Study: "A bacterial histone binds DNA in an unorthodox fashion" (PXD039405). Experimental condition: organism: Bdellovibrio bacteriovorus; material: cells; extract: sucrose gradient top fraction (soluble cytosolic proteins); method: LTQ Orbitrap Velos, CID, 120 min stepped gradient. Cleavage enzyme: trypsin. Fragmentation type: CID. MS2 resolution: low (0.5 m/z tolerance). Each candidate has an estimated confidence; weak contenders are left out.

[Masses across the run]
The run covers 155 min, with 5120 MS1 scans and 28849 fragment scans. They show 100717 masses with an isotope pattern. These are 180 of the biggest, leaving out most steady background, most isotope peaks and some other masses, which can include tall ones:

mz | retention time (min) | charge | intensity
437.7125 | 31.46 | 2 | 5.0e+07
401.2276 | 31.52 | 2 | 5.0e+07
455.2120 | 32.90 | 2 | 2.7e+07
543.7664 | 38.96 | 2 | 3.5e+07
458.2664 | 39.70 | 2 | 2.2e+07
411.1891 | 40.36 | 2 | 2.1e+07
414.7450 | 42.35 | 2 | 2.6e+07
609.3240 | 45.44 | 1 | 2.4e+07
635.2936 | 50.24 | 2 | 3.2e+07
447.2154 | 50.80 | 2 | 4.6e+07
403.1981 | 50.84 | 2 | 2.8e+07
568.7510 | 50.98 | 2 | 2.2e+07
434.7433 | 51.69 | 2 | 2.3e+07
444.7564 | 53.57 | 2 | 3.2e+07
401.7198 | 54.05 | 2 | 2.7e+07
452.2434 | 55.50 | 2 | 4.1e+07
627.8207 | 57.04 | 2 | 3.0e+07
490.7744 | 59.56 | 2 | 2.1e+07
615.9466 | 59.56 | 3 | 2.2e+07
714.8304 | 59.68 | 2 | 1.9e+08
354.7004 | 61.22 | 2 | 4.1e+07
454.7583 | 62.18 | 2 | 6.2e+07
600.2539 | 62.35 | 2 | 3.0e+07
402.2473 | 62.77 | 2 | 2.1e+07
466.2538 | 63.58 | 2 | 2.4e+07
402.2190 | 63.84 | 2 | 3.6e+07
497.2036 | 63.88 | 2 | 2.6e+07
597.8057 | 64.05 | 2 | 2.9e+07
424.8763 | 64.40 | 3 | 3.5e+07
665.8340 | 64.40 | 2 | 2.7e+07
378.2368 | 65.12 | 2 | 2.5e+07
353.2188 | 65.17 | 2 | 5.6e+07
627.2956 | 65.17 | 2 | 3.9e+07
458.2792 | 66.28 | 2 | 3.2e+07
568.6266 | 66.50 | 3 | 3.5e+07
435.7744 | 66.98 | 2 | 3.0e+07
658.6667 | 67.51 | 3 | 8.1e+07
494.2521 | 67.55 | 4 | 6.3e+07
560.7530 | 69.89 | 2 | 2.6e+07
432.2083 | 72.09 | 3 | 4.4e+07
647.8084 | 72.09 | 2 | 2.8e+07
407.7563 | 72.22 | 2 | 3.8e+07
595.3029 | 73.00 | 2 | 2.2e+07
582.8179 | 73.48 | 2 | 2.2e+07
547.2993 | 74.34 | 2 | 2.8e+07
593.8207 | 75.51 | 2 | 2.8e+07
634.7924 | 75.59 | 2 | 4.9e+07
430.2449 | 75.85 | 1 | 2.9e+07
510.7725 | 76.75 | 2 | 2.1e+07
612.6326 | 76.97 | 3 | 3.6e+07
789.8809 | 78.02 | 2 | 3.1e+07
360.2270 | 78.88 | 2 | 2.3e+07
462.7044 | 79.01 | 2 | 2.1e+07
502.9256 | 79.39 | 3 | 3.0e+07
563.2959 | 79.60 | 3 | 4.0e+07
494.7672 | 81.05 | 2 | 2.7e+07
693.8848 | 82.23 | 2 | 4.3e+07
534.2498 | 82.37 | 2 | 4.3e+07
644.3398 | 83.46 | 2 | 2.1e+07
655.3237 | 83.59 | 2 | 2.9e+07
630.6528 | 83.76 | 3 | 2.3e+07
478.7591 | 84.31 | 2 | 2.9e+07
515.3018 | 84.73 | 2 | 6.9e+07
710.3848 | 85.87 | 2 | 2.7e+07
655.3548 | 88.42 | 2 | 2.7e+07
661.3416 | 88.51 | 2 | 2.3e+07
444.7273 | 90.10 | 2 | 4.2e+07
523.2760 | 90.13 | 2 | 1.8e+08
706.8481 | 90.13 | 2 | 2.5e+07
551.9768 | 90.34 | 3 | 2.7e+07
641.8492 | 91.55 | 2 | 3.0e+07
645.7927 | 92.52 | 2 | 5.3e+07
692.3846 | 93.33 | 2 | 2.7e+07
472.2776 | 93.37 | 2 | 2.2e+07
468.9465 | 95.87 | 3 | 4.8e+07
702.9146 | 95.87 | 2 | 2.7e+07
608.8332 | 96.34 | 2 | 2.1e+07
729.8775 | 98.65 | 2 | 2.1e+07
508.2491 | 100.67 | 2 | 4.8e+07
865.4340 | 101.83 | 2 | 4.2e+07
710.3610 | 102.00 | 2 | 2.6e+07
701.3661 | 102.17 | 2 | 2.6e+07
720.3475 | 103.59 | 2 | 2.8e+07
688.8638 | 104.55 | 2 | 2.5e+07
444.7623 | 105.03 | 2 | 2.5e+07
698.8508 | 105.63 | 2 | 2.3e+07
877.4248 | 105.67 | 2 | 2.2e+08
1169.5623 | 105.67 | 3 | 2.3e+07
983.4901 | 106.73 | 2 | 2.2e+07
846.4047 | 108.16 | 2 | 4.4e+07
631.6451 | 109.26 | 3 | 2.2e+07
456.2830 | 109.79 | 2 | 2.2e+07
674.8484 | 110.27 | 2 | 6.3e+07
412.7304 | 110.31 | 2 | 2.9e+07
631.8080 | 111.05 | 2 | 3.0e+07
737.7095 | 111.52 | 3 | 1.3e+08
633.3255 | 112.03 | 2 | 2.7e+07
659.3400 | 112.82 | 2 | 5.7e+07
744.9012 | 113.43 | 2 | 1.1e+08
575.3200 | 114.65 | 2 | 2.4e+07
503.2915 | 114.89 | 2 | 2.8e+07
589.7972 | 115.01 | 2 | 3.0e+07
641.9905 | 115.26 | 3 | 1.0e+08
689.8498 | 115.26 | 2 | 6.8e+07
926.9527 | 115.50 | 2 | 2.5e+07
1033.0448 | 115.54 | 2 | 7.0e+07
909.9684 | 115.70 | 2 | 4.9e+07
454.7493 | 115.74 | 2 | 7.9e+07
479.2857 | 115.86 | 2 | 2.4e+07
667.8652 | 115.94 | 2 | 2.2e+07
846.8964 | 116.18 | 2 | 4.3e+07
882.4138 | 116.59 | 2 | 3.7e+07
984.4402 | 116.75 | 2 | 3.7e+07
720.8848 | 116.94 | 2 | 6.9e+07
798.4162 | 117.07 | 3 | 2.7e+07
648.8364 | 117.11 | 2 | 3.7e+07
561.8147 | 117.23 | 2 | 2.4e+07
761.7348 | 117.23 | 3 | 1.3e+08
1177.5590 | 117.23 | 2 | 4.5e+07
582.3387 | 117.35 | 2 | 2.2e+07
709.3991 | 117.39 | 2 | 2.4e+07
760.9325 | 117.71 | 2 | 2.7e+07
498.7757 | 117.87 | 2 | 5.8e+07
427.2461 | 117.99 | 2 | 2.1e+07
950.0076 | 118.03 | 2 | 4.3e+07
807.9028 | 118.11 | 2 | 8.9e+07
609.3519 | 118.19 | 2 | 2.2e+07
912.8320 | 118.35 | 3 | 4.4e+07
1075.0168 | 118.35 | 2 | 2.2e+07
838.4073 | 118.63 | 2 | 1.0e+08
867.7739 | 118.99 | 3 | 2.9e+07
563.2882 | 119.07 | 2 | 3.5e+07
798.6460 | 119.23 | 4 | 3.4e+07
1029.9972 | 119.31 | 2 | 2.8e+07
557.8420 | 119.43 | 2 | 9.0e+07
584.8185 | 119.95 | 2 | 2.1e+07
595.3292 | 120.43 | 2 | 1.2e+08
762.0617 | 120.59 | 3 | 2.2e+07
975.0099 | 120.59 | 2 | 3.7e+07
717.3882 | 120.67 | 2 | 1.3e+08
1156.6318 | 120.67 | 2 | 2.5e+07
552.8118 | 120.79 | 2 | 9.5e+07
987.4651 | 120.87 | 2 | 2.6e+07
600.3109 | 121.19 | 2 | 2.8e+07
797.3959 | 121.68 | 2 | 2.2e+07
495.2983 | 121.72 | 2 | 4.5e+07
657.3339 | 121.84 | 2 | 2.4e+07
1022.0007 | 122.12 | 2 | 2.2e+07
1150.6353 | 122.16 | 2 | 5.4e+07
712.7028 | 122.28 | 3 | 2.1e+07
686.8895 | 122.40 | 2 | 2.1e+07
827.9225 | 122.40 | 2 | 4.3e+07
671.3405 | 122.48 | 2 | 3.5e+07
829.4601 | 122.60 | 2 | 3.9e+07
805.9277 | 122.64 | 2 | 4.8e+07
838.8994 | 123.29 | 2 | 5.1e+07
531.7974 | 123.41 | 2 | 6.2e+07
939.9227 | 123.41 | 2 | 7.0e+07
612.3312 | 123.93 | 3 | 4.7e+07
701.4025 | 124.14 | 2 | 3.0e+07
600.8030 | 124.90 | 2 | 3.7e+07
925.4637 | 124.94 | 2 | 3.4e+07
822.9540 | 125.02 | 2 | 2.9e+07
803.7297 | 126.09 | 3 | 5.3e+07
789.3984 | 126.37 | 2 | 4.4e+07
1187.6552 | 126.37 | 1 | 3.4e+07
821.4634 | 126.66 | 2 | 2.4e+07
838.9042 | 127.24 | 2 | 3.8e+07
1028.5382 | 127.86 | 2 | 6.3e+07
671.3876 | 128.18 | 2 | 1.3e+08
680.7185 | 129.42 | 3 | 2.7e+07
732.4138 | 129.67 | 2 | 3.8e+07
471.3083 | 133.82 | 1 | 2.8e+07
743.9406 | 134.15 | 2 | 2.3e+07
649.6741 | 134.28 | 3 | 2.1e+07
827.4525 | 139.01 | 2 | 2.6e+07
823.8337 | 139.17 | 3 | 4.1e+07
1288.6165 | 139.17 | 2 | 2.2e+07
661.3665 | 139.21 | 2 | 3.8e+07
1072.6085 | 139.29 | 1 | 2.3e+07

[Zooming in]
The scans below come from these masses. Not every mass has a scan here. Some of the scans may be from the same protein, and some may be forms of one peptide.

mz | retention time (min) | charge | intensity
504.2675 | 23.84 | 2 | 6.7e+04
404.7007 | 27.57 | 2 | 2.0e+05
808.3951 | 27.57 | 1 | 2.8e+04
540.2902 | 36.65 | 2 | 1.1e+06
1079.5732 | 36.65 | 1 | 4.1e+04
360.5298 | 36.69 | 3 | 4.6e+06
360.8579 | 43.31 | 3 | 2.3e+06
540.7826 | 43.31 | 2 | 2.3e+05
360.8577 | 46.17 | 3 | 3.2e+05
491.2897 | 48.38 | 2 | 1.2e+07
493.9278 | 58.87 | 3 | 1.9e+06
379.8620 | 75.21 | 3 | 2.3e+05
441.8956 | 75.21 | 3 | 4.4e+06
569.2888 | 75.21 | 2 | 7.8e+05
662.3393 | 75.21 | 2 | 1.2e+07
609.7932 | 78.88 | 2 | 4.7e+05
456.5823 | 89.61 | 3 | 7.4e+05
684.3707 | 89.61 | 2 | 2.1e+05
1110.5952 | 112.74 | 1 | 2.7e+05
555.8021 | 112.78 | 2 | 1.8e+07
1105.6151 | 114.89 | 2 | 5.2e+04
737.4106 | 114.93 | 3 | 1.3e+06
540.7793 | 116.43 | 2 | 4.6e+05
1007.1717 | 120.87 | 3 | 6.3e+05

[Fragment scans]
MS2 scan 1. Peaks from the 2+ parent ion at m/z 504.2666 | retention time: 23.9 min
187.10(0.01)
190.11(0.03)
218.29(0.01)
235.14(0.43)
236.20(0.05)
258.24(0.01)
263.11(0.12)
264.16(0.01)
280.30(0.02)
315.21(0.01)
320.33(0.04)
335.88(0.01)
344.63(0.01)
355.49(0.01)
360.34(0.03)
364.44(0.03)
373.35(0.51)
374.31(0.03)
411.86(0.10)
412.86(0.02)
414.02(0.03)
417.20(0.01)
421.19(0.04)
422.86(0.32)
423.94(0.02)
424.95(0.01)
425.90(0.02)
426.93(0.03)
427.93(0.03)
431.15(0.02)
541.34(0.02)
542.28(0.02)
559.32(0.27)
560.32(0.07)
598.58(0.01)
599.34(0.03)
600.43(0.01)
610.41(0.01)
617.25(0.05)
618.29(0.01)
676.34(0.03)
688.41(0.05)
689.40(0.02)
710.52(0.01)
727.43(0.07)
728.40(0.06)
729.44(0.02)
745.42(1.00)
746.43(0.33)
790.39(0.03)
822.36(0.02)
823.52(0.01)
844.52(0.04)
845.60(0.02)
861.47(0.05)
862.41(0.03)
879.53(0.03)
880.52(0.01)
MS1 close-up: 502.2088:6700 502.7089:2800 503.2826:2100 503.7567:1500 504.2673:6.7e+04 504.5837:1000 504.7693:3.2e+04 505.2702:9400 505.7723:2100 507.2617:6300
Ion assignments: 374.31 = y(3) | 559.32 = y(5) | 280.30 = y(5)²⁺ | 688.41 = y(6) | 745.42 = y(7) | 373.35 = y(7)²⁺ | 422.86 = y(8)²⁺ | 263.11 = b(2) | 320.33 = b(3) | 790.39 = b(7) | 861.47 = b(8) | 542.28 = y(5)-NH3 | 727.43 = y(7)-H2O | 431.15 = b(4)-H2O | 617.25 = b(6)-NH3 | 235.14 = a(2) | 560.32 = y(5) iso1 | 618.29 = b(6)-NH3 iso1 | 689.40 = y(6) iso1 | 746.43 = y(7) iso1 | 862.41 = b(8) iso1
Match: YVGEANRAK [very strong, 99%]

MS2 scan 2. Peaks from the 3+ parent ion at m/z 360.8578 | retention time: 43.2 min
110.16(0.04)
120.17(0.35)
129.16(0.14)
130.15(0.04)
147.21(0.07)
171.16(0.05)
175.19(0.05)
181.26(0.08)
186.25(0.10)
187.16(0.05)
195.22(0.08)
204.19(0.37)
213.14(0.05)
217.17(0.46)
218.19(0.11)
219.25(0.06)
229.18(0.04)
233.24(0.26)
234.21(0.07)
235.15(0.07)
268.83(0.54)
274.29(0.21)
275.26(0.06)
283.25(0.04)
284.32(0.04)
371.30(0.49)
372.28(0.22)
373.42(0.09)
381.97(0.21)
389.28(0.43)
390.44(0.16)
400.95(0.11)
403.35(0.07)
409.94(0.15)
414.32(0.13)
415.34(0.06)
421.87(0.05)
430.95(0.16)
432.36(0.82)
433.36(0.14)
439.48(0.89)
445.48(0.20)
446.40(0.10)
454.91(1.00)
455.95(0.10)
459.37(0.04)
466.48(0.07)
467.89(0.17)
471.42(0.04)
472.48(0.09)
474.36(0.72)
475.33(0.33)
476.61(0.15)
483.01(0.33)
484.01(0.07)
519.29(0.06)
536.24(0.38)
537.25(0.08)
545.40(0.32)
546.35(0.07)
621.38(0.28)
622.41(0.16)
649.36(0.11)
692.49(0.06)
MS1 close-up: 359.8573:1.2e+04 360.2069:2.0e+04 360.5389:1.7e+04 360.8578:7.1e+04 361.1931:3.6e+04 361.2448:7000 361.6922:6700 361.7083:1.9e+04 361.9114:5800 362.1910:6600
Ion assignments: 147.21 = y(1) | 204.19 = y(2) | 432.36 = y(4) | 545.40 = y(5) | 692.49 = y(6) | 472.48 = y(8)²⁺ | 389.28 = b(3) | 195.22 = b(3)²⁺ | 536.24 = b(4) | 268.83 = b(4)²⁺ | 649.36 = b(5) | 381.97 = b(6)²⁺ | 439.48 = b(7)²⁺ | 467.89 = b(8)²⁺ | 129.16 = y(1)-H2O | 235.15 = b(2)-NH3 | 519.29 = b(4)-NH3 | 186.25 = y(2)-H2O or b(3)-H2O²⁺ | 120.17 = imm(F) | 390.44 = b(3) iso1 | 433.36 = y(4) iso1 | 537.25 = b(4) iso1 | 546.35 = y(5) iso1
Match: HNHFLLN[Deamidated]GK [very strong, 98%]

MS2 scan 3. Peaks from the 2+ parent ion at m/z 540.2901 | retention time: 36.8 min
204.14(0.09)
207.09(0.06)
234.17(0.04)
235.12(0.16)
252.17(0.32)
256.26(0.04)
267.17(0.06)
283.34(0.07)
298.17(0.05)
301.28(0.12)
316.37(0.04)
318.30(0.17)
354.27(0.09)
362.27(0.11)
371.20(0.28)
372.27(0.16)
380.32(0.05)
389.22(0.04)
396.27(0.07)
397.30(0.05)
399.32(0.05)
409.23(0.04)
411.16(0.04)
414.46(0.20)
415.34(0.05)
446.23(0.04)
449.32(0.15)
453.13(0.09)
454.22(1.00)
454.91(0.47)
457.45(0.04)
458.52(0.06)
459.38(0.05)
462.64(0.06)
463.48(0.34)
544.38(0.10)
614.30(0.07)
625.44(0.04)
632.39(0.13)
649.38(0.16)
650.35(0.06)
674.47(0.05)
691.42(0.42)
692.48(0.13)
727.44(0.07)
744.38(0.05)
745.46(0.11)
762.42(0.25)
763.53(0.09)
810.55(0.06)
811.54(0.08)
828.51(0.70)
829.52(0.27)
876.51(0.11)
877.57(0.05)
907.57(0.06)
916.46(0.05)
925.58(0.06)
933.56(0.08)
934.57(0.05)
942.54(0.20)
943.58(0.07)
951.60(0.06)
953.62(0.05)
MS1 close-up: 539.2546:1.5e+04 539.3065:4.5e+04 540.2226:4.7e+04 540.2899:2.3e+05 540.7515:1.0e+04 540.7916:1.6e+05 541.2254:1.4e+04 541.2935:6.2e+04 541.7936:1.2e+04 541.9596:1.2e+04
Relative to scan 2, this peptide measures about 0.99 Da lighter. Shared peaks include that scan's b(3), b(5) and y(2).
Ion assignments: 204.14 = y(2) | 318.30 = y(3) | 544.38 = y(5) | 691.42 = y(6) | 828.51 = y(7) | 942.54 = y(8) | 252.17 = b(2) | 389.22 = b(3) | 649.38 = b(5) | 762.42 = b(6) | 876.51 = b(7) | 933.56 = b(8) | 301.28 = y(3)-NH3 | 674.47 = y(6)-NH3 | 810.55 = y(7)-H2O | 811.54 = y(7)-NH3 | 925.58 = y(8)-NH3 | 234.17 = b(2)-H2O | 235.12 = b(2)-NH3 | 371.20 = b(3)-H2O | 632.39 = b(5)-NH3 | 744.38 = b(6)-H2O | 745.46 = b(6)-NH3 | 916.46 = b(8)-NH3 | 650.35 = b(5) iso1 | 692.48 = y(6) iso1 | 763.53 = b(6) iso1 | 829.52 = y(7) iso1 | 877.57 = b(7) iso1 | 934.57 = b(8) iso1 | 943.58 = y(8) iso1
Match: HNHFLLNGK [very strong, 99%]

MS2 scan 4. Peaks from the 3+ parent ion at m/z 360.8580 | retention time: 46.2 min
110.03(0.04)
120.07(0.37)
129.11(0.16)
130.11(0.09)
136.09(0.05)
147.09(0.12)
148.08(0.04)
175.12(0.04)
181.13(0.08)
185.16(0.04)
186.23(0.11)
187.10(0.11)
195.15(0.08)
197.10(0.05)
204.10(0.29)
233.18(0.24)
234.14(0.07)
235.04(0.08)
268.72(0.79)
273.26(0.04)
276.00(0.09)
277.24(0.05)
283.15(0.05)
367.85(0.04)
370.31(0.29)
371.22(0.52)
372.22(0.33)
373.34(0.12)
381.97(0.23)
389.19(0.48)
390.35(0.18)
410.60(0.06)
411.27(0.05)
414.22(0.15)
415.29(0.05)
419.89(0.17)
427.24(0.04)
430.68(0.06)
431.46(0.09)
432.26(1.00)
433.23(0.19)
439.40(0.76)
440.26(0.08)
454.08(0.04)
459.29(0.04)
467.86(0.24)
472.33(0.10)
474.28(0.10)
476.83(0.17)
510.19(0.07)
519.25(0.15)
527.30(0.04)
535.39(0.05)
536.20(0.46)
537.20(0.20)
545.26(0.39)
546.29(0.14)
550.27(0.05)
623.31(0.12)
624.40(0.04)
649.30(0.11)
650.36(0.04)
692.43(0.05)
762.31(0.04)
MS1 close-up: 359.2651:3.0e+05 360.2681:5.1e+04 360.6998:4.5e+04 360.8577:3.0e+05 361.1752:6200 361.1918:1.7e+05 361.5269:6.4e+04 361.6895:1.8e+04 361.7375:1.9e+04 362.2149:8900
The same precursor as scan 2, but 3 min later. Shared peaks include that scan's b(7)²⁺, b(8)²⁺, y(1), y(2), y(4), y(5), y(6) and y(8)²⁺.
Ion assignments: 147.09 = y(1) | 204.10 = y(2) | 432.26 = y(4) | 545.26 = y(5) | 273.26 = y(5)²⁺ | 692.43 = y(6) | 472.33 = y(8)²⁺ | 389.19 = b(3) | 195.15 = b(3)²⁺ | 536.20 = b(4) | 268.72 = b(4)²⁺ | 649.30 = b(5) | 762.31 = b(6) | 381.97 = b(6)²⁺ | 439.40 = b(7)²⁺ | 467.86 = b(8)²⁺ | 129.11 = y(1)-H2O | 235.04 = b(2)-NH3 | 371.22 = b(3)-H2O | 120.07 = imm(F) | 433.23 = y(4) iso1 | 537.20 = b(4) iso1 | 546.29 = y(5) iso1 | 650.36 = b(5) iso1
Match: HNHFLLN[Deamidated]GK [very strong, 98%]

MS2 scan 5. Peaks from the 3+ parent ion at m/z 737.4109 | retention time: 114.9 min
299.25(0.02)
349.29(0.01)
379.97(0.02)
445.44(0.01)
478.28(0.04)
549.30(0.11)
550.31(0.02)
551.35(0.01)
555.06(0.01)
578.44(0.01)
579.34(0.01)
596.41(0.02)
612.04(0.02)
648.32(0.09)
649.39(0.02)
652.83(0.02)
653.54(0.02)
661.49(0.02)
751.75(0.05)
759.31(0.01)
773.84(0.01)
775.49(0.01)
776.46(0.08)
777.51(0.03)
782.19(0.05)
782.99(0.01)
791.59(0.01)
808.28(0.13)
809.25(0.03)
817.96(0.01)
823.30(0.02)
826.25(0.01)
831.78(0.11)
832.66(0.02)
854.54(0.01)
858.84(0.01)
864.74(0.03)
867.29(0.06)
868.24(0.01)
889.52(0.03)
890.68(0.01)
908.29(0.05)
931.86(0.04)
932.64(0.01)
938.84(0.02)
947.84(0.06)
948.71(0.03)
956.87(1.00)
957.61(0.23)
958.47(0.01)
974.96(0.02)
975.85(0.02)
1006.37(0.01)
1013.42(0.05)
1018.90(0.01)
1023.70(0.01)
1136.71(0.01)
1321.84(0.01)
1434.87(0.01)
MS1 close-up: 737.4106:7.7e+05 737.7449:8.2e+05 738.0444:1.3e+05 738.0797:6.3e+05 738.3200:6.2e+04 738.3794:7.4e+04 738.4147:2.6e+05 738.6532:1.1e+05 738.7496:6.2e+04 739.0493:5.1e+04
Ion assignments: 478.28 = y(4) | 549.30 = y(5) | 648.32 = y(6) | 776.46 = y(7) | 889.52 = y(8) | 751.75 = y(14)²⁺ | 808.28 = y(15)²⁺ | 864.74 = y(16)²⁺ | 908.29 = y(17)²⁺ | 956.87 = y(18)²⁺ | 1013.42 = y(19)²⁺ | 1434.87 = b(14) | 782.19 = b(15)²⁺ | 831.78 = b(16)²⁺ | 867.29 = b(17)²⁺ | 931.86 = b(18)²⁺ | 550.31 = y(5) iso1 | 649.39 = y(6) iso1 | 777.51 = y(7) iso1 | 890.68 = y(8) iso1
Match: ANIPSILVNKGDVIQVAESSR [very strong, 99%]

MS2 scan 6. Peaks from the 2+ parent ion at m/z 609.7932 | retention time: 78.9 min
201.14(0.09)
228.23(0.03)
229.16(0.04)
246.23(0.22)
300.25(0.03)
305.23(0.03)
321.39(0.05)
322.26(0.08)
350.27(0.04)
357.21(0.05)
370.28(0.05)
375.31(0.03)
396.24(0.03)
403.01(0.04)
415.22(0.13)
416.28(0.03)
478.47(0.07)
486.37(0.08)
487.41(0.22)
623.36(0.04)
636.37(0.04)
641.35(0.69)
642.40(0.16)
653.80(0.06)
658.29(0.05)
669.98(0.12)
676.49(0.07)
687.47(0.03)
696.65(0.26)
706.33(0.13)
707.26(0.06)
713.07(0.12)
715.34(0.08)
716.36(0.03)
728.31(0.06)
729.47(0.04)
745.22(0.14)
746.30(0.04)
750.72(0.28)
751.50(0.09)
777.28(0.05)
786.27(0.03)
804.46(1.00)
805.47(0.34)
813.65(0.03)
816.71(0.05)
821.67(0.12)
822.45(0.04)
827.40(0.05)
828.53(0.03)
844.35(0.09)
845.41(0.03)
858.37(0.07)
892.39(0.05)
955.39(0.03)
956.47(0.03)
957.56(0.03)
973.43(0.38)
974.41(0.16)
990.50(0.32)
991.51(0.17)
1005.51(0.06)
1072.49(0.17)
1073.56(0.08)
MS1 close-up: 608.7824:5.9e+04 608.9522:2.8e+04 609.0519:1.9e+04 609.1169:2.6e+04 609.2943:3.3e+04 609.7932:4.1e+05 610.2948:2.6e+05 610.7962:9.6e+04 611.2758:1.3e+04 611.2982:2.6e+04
Ion assignments: 246.23 = y(2) | 375.31 = y(3) | 641.35 = y(5) | 321.39 = y(5)²⁺ | 804.46 = y(6) | 990.50 = y(7) | 415.22 = b(3) | 715.34 = b(5) | 844.35 = b(6) | 973.43 = b(7) | 1072.49 = b(8) | 228.23 = y(2)-H2O | 357.21 = y(3)-H2O | 486.37 = y(4)-H2O | 623.36 = y(5)-H2O | 955.39 = b(7)-H2O | 201.14 = a(2) | 416.28 = b(3) iso1 | 642.40 = y(5) iso1 | 716.36 = b(5) iso1 | 805.47 = y(6) iso1 | 845.41 = b(6) iso1 | 974.41 = b(7) iso1 | 991.51 = y(7) iso1 | 1073.56 = b(8) iso1
Match: DLWYHEEVK [very strong, 99%]

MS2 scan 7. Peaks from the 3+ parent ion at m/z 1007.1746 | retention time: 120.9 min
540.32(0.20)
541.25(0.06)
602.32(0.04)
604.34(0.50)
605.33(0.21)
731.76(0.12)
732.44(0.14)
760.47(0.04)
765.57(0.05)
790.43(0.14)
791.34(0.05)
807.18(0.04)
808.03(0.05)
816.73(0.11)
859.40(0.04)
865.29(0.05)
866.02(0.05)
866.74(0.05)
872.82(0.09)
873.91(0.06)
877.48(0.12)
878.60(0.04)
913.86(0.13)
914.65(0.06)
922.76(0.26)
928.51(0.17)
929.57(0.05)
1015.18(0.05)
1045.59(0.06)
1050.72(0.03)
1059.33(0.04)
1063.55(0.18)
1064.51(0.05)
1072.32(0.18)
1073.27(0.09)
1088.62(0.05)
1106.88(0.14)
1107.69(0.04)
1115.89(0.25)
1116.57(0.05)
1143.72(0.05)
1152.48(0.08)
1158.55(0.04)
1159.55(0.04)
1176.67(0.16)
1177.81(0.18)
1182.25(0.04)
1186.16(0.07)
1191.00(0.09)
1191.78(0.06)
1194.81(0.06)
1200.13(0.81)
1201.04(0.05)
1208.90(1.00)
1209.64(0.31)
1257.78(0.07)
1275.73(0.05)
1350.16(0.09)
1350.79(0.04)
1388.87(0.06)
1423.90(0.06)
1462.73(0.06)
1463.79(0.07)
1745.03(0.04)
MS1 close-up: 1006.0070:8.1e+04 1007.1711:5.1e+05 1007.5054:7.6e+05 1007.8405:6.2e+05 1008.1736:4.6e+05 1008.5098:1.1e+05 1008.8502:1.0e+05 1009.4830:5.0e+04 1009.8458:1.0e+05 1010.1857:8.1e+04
Ion assignments: 604.34 = y(5) | 790.43 = y(6) | 877.48 = y(7) | 1063.55 = y(9) | 1176.67 = y(10) | 1275.73 = y(11) | 866.02 = y(16)²⁺ | 816.73 = b(16)²⁺ | 1745.03 = b(17) | 872.82 = b(17)²⁺ | 922.76 = b(18)²⁺ | 1072.32 = b(21)²⁺ | 1115.89 = b(22)²⁺ | 1208.90 = b(23)²⁺ | 1350.16 = b(26)²⁺ | 859.40 = y(7)-H2O | 1045.59 = y(9)-H2O | 1158.55 = y(10)-H2O | 1106.88 = b(22)-H2O²⁺ | 605.33 = y(5) iso1 | 791.34 = y(6) iso1 | 878.60 = y(7) iso1 | 1064.51 = y(9) iso1
Match: LLTNEGQEIHGPGEGVLVIADSWPGQM[Oxidation]R [strong, 90%]

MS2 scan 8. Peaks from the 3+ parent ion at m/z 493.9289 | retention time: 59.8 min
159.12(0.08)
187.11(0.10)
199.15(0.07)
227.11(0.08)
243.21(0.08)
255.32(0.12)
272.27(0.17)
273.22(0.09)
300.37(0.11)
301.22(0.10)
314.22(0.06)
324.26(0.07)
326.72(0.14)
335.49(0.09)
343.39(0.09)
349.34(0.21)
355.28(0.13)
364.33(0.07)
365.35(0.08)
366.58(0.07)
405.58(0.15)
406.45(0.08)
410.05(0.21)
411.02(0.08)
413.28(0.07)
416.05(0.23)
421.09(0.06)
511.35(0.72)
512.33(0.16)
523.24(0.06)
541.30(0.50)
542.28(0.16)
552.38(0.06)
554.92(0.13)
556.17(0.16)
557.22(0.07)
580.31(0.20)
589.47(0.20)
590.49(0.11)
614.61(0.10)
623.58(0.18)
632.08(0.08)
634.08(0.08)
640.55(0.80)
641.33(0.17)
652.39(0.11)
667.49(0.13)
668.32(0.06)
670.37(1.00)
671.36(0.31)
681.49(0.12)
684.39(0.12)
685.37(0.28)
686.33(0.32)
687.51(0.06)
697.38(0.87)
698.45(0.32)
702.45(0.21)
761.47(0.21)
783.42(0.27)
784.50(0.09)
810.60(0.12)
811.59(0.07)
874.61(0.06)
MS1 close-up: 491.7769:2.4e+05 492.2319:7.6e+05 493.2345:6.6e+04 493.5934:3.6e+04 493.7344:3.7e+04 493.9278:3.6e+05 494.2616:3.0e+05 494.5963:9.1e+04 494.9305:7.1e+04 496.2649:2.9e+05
Ion assignments: 355.28 = y(3) | 541.30 = y(5) | 670.37 = y(6) | 783.42 = y(7) | 511.35 = b(5) | 697.38 = b(6) | 349.34 = b(6)²⁺ | 810.60 = b(7) | 632.08 = b(11)²⁺ | 667.49 = b(12)²⁺ | 523.24 = y(5)-H2O | 227.11 = b(2)-NH3 | 159.12 = imm(W) | 512.33 = b(5) iso1 | 542.28 = y(5) iso1 | 671.36 = y(6) iso1 | 698.45 = b(6) iso1 | 784.50 = y(7) iso1 | 811.59 = b(7) iso1
Match: RSVPAWLEADHAK [very strong, 99%]

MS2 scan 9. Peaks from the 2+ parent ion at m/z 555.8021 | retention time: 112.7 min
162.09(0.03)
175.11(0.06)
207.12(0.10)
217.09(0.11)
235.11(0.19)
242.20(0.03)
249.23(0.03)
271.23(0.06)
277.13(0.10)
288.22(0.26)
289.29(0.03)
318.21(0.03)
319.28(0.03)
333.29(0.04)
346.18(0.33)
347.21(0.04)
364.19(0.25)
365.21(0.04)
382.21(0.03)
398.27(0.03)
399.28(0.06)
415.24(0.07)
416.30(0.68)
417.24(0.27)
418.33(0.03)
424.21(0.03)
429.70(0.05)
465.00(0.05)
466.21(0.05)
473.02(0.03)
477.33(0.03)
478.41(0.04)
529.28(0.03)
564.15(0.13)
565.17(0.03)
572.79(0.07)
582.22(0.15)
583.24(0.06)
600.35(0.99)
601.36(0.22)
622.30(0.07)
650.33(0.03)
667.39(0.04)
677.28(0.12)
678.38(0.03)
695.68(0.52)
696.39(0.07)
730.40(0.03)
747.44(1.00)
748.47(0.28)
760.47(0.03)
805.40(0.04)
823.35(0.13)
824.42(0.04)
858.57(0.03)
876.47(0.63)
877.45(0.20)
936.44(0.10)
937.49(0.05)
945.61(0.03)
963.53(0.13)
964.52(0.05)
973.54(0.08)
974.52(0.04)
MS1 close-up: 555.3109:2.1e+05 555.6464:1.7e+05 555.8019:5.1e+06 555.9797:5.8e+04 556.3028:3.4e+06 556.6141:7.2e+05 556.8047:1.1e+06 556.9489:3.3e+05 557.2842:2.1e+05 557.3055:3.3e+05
Ion assignments: 175.11 = y(1) | 288.22 = y(2) | 416.30 = y(3) | 529.28 = y(4) | 600.35 = y(5) | 747.44 = y(6) | 876.47 = y(7) | 963.53 = y(8) | 235.11 = b(2) | 364.19 = b(3) | 582.22 = b(5) | 823.35 = b(7) | 936.44 = b(8) | 271.23 = y(2)-NH3 | 398.27 = y(3)-H2O | 399.28 = y(3)-NH3 | 730.40 = y(6)-NH3 | 858.57 = y(7)-H2O | 217.09 = b(2)-H2O | 346.18 = b(3)-H2O | 564.15 = b(5)-H2O | 677.28 = b(6)-H2O | 805.40 = b(7)-H2O | 207.12 = a(2) | 365.21 = b(3) iso1 | 417.24 = y(3) iso1 | 565.17 = b(5)-H2O iso1 | 583.24 = b(5) iso1 | 601.36 = y(5) iso1 | 678.38 = b(6)-H2O iso1 | 748.47 = y(6) iso1 | 824.42 = b(7) iso1 | 877.45 = y(7) iso1 | 937.49 = b(8) iso1 | 964.52 = y(8) iso1
Match: FSEFALQLR [very strong, 99%]

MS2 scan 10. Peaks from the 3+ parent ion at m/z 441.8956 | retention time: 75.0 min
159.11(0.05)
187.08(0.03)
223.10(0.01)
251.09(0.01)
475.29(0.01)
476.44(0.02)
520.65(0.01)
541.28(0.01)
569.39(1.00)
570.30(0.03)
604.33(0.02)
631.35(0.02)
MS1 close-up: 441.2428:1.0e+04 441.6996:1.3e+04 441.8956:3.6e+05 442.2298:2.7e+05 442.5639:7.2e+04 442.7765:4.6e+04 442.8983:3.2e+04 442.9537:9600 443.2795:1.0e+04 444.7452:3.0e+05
Ion assignments: 569.39 = y(10)²⁺ | 187.08 = b(2)
Match: SVPAWLEADHAK [strong, 90%]

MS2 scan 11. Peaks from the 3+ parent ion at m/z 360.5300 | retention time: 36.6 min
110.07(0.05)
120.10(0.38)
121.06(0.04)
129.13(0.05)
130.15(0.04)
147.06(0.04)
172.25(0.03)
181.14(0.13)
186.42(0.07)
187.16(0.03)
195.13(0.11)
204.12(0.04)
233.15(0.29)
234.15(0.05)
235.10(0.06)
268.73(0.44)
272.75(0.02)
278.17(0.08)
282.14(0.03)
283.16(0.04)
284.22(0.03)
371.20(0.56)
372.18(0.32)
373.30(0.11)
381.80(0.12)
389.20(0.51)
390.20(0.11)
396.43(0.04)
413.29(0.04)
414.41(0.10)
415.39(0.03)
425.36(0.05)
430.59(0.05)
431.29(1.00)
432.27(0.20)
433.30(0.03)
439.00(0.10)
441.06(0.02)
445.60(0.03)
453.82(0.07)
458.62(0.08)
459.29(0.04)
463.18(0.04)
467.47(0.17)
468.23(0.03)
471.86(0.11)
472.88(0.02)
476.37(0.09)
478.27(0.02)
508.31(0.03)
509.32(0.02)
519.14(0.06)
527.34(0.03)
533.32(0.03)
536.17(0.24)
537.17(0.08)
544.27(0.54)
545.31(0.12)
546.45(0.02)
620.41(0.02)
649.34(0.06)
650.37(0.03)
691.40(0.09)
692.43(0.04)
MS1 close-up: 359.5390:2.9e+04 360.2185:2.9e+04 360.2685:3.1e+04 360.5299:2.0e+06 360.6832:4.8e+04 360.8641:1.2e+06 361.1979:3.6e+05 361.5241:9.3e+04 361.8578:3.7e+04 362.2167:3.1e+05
The same neutral mass as scan 3, at another charge and at about the same time. Shared peaks include that scan's b(3), b(5), y(2), y(5) and y(6).
Ion assignments: 147.06 = y(1) | 204.12 = y(2) | 431.29 = y(4) | 544.27 = y(5) | 272.75 = y(5)²⁺ | 691.40 = y(6) | 471.86 = y(8)²⁺ | 389.20 = b(3) | 195.13 = b(3)²⁺ | 536.17 = b(4) | 268.73 = b(4)²⁺ | 649.34 = b(5) | 381.80 = b(6)²⁺ | 439.00 = b(7)²⁺ | 467.47 = b(8)²⁺ | 129.13 = y(1)-H2O | 235.10 = b(2)-NH3 | 371.20 = b(3)-H2O | 120.10 = imm(F) | 390.20 = b(3) iso1 | 432.27 = y(4) iso1 | 537.17 = b(4) iso1 | 545.31 = y(5) iso1 | 650.37 = b(5) iso1 | 692.43 = y(6) iso1
Match: HNHFLLNGK [very strong, 99%]

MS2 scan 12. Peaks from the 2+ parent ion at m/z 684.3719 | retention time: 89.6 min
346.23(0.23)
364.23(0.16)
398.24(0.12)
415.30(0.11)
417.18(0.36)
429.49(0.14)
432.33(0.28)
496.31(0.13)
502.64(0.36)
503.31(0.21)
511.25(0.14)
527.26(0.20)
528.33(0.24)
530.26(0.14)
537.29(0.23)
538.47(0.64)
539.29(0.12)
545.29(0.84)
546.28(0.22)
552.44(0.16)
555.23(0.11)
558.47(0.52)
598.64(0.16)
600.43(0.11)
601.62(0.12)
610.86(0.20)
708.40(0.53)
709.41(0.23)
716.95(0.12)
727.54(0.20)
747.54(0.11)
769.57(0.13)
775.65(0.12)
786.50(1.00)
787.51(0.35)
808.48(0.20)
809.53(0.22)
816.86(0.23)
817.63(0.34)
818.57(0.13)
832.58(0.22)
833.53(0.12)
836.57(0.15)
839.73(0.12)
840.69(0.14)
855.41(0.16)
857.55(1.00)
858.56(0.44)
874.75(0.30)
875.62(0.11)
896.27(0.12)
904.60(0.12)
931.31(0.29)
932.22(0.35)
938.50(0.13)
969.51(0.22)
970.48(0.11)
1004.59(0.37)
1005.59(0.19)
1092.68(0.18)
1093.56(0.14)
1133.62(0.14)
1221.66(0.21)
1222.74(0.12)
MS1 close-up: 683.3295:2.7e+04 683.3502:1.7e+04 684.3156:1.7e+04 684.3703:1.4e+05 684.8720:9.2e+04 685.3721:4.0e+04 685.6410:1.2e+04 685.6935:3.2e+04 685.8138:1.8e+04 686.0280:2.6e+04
Against scan 9, this peptide measures about 257.14 Da heavier. Recurring here: scan 9's b(3). Moved by the same mass: that scan's y(1) to 432.33 (y(3) here), y(2) to 545.29 (y(4) here), y(4) to 786.50 (y(6) here), y(5) to 857.55 (y(7) here), y(6) to 1004.59 (y(8) here).
Ion assignments: 432.33 = y(3) | 545.29 = y(4) | 786.50 = y(6) | 857.55 = y(7) | 429.49 = y(7)²⁺ | 1004.59 = y(8) | 502.64 = y(8)²⁺ | 1133.62 = y(9) | 610.86 = y(10)²⁺ | 364.23 = b(3) | 511.25 = b(4) | 1092.68 = b(9) | 1221.66 = b(10) | 528.33 = y(4)-NH3 | 346.23 = b(3)-H2O | 546.28 = y(4) iso1 | 787.51 = y(6) iso1 | 858.56 = y(7) iso1 | 1005.59 = y(8) iso1 | 1093.56 = b(9) iso1 | 1222.74 = b(10) iso1
Match: FSEFALQLREK [very strong, 98%]

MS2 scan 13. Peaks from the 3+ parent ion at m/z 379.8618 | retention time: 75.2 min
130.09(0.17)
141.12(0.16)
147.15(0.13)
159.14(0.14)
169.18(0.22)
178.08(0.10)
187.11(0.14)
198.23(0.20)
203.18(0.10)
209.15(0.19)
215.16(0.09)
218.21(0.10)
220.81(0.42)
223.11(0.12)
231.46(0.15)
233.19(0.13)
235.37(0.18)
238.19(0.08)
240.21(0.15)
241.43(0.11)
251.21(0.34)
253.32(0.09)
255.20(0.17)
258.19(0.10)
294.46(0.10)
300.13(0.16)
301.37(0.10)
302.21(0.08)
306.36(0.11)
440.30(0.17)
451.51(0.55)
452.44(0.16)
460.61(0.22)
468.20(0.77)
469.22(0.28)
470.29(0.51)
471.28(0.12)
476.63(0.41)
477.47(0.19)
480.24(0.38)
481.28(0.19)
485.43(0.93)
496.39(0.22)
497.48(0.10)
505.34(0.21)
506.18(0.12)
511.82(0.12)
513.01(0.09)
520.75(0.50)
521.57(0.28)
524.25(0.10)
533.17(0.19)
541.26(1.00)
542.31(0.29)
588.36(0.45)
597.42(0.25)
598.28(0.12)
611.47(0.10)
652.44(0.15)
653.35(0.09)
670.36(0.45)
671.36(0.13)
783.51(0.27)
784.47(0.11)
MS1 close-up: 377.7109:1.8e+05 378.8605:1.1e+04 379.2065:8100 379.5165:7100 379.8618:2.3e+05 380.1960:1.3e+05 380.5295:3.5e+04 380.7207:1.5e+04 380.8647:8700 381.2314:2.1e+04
Compared with scan 8, the neutral mass is about 342.20 Da lighter. Recurring here: that scan's y(5) and y(6). Shifted by that mass, divided by the ion's charge: that scan's b(5) to 169.18 (b(2) here), b(7) to 468.20 (b(4) here), b(12)²⁺ to 496.39 (b(9)²⁺ here).
Ion assignments: 147.15 = y(1) | 218.21 = y(2) | 470.29 = y(4) | 541.26 = y(5) | 670.36 = y(6) | 485.43 = y(8)²⁺ | 520.75 = y(9)²⁺ | 169.18 = b(2) | 468.20 = b(4) | 597.42 = b(5) | 496.39 = b(9)²⁺ | 141.12 = a(2) | 783.51 = y(7) or b(7) | 159.14 = imm(W) | 469.22 = b(4) iso1 | 471.28 = y(4) iso1 | 542.31 = y(5) iso1 | 598.28 = b(5) iso1 | 671.36 = y(6) iso1
Match: PAWLEADHAK [very strong, 99%]

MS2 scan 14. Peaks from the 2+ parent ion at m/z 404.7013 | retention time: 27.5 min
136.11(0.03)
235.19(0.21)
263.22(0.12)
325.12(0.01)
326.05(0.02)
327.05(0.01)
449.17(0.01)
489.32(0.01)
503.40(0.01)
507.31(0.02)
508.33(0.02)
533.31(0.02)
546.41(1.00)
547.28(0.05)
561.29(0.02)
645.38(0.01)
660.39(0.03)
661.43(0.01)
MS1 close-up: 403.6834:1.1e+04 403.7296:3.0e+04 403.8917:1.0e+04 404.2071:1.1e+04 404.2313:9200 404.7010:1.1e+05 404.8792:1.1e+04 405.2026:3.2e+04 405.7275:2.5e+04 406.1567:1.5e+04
Ion assignments: 546.41 = y(5) | 263.22 = b(2) | 235.19 = a(2) | 547.28 = y(5) iso1
Match: YVGEANR [strong, 95%]

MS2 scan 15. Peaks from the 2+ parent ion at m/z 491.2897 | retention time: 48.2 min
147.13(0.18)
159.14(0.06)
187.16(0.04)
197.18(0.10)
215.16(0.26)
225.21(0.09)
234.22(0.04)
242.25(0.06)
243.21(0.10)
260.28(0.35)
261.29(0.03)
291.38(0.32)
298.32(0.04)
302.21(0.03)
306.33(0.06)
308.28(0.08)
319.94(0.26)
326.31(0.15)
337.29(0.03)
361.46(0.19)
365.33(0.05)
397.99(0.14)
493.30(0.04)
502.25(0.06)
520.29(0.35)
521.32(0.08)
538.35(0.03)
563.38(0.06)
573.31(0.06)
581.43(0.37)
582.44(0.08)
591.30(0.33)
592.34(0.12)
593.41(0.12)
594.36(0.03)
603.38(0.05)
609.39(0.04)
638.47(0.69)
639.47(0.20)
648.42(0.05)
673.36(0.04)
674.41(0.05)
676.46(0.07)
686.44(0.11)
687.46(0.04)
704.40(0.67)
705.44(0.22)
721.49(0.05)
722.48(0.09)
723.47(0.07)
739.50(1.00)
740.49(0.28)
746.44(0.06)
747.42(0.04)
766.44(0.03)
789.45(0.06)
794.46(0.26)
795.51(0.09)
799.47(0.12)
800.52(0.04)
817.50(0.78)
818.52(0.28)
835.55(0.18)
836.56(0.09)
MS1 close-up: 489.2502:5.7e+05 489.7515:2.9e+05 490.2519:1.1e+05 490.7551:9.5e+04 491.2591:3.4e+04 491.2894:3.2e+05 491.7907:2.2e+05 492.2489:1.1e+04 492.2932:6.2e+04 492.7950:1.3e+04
Ion assignments: 147.13 = y(1) | 260.28 = y(2) | 581.43 = y(5) | 291.38 = y(5)²⁺ | 638.47 = y(6) | 319.94 = y(6)²⁺ | 739.50 = y(7) | 243.21 = b(2) | 538.35 = b(5) | 609.39 = b(6) | 722.48 = b(7) | 835.55 = b(8) | 242.25 = y(2)-H2O | 563.38 = y(5)-H2O | 721.49 = y(7)-H2O | 225.21 = b(2)-H2O | 326.31 = b(3)-H2O | 520.29 = b(5)-H2O | 591.30 = b(6)-H2O | 704.40 = b(7)-H2O | 817.50 = b(8)-H2O | 215.16 = a(2) | 521.32 = b(5)-H2O iso1 | 582.44 = y(5) iso1 | 592.34 = b(6)-H2O iso1 | 639.47 = y(6) iso1 | 705.44 = b(7)-H2O iso1 | 740.49 = y(7) iso1 | 818.52 = b(8)-H2O iso1 | 836.56 = b(8) iso1
Match: ELTGHALLK [very strong, 99%]

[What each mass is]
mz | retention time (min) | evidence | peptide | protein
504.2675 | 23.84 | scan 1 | YVGEANRAK | rpsD1
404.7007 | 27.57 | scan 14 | YVGEANR | rpsD1
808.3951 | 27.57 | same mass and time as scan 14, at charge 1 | YVGEANR | rpsD1
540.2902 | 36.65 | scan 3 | HNHFLLNGK | rpsD1
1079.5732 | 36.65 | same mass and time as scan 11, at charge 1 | HNHFLLNGK | rpsD1
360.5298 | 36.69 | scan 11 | HNHFLLNGK | rpsD1
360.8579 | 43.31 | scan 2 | HNHFLLN[Deamidated]GK | rpsD1
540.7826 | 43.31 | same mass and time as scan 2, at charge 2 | HNHFLLN[Deamidated]GK | rpsD1
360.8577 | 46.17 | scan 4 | HNHFLLN[Deamidated]GK | rpsD1
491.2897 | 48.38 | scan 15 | ELTGHALLK | rpsD1
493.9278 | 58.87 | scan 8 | RSVPAWLEADHAK | rpsD1
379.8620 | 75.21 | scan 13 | PAWLEADHAK | rpsD1
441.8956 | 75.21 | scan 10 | SVPAWLEADHAK | rpsD1
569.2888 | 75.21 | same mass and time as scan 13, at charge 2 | PAWLEADHAK | rpsD1
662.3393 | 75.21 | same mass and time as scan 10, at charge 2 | SVPAWLEADHAK | rpsD1
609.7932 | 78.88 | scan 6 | DLWYHEEVK | acsA
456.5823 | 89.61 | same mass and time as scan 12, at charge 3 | FSEFALQLREK | rpsD1
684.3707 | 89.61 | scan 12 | FSEFALQLREK | rpsD1
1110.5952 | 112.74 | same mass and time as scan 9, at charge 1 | FSEFALQLR | rpsD1
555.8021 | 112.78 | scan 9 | FSEFALQLR | rpsD1
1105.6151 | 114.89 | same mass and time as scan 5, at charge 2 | ANIPSILVNKGDVIQVAESSR | rpsD1
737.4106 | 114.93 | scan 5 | ANIPSILVNKGDVIQVAESSR | rpsD1
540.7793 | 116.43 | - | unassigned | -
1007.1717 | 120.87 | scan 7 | LLTNEGQEIHGPGEGVLVIADSWPGQM[Oxidation]R | acsA

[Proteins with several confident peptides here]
- Scans 1, 2, 3, 4, 5, 8, 9, 10, 11, 12, 13, 14 and 15: 10 peptides of Small ribosomal subunit protein uS4A (rpsD1, Q6MJ35). These scans cover residues 50-60, 77-94, 122-130, 132-152 and 167-179 of its 208 residues.
- Scans 6 and 7: 2 peptides of Acetyl-coenzyme A synthetase (acsA, Q6MNF1). These scans cover residues 231-239 and 445-472 of its 645 residues.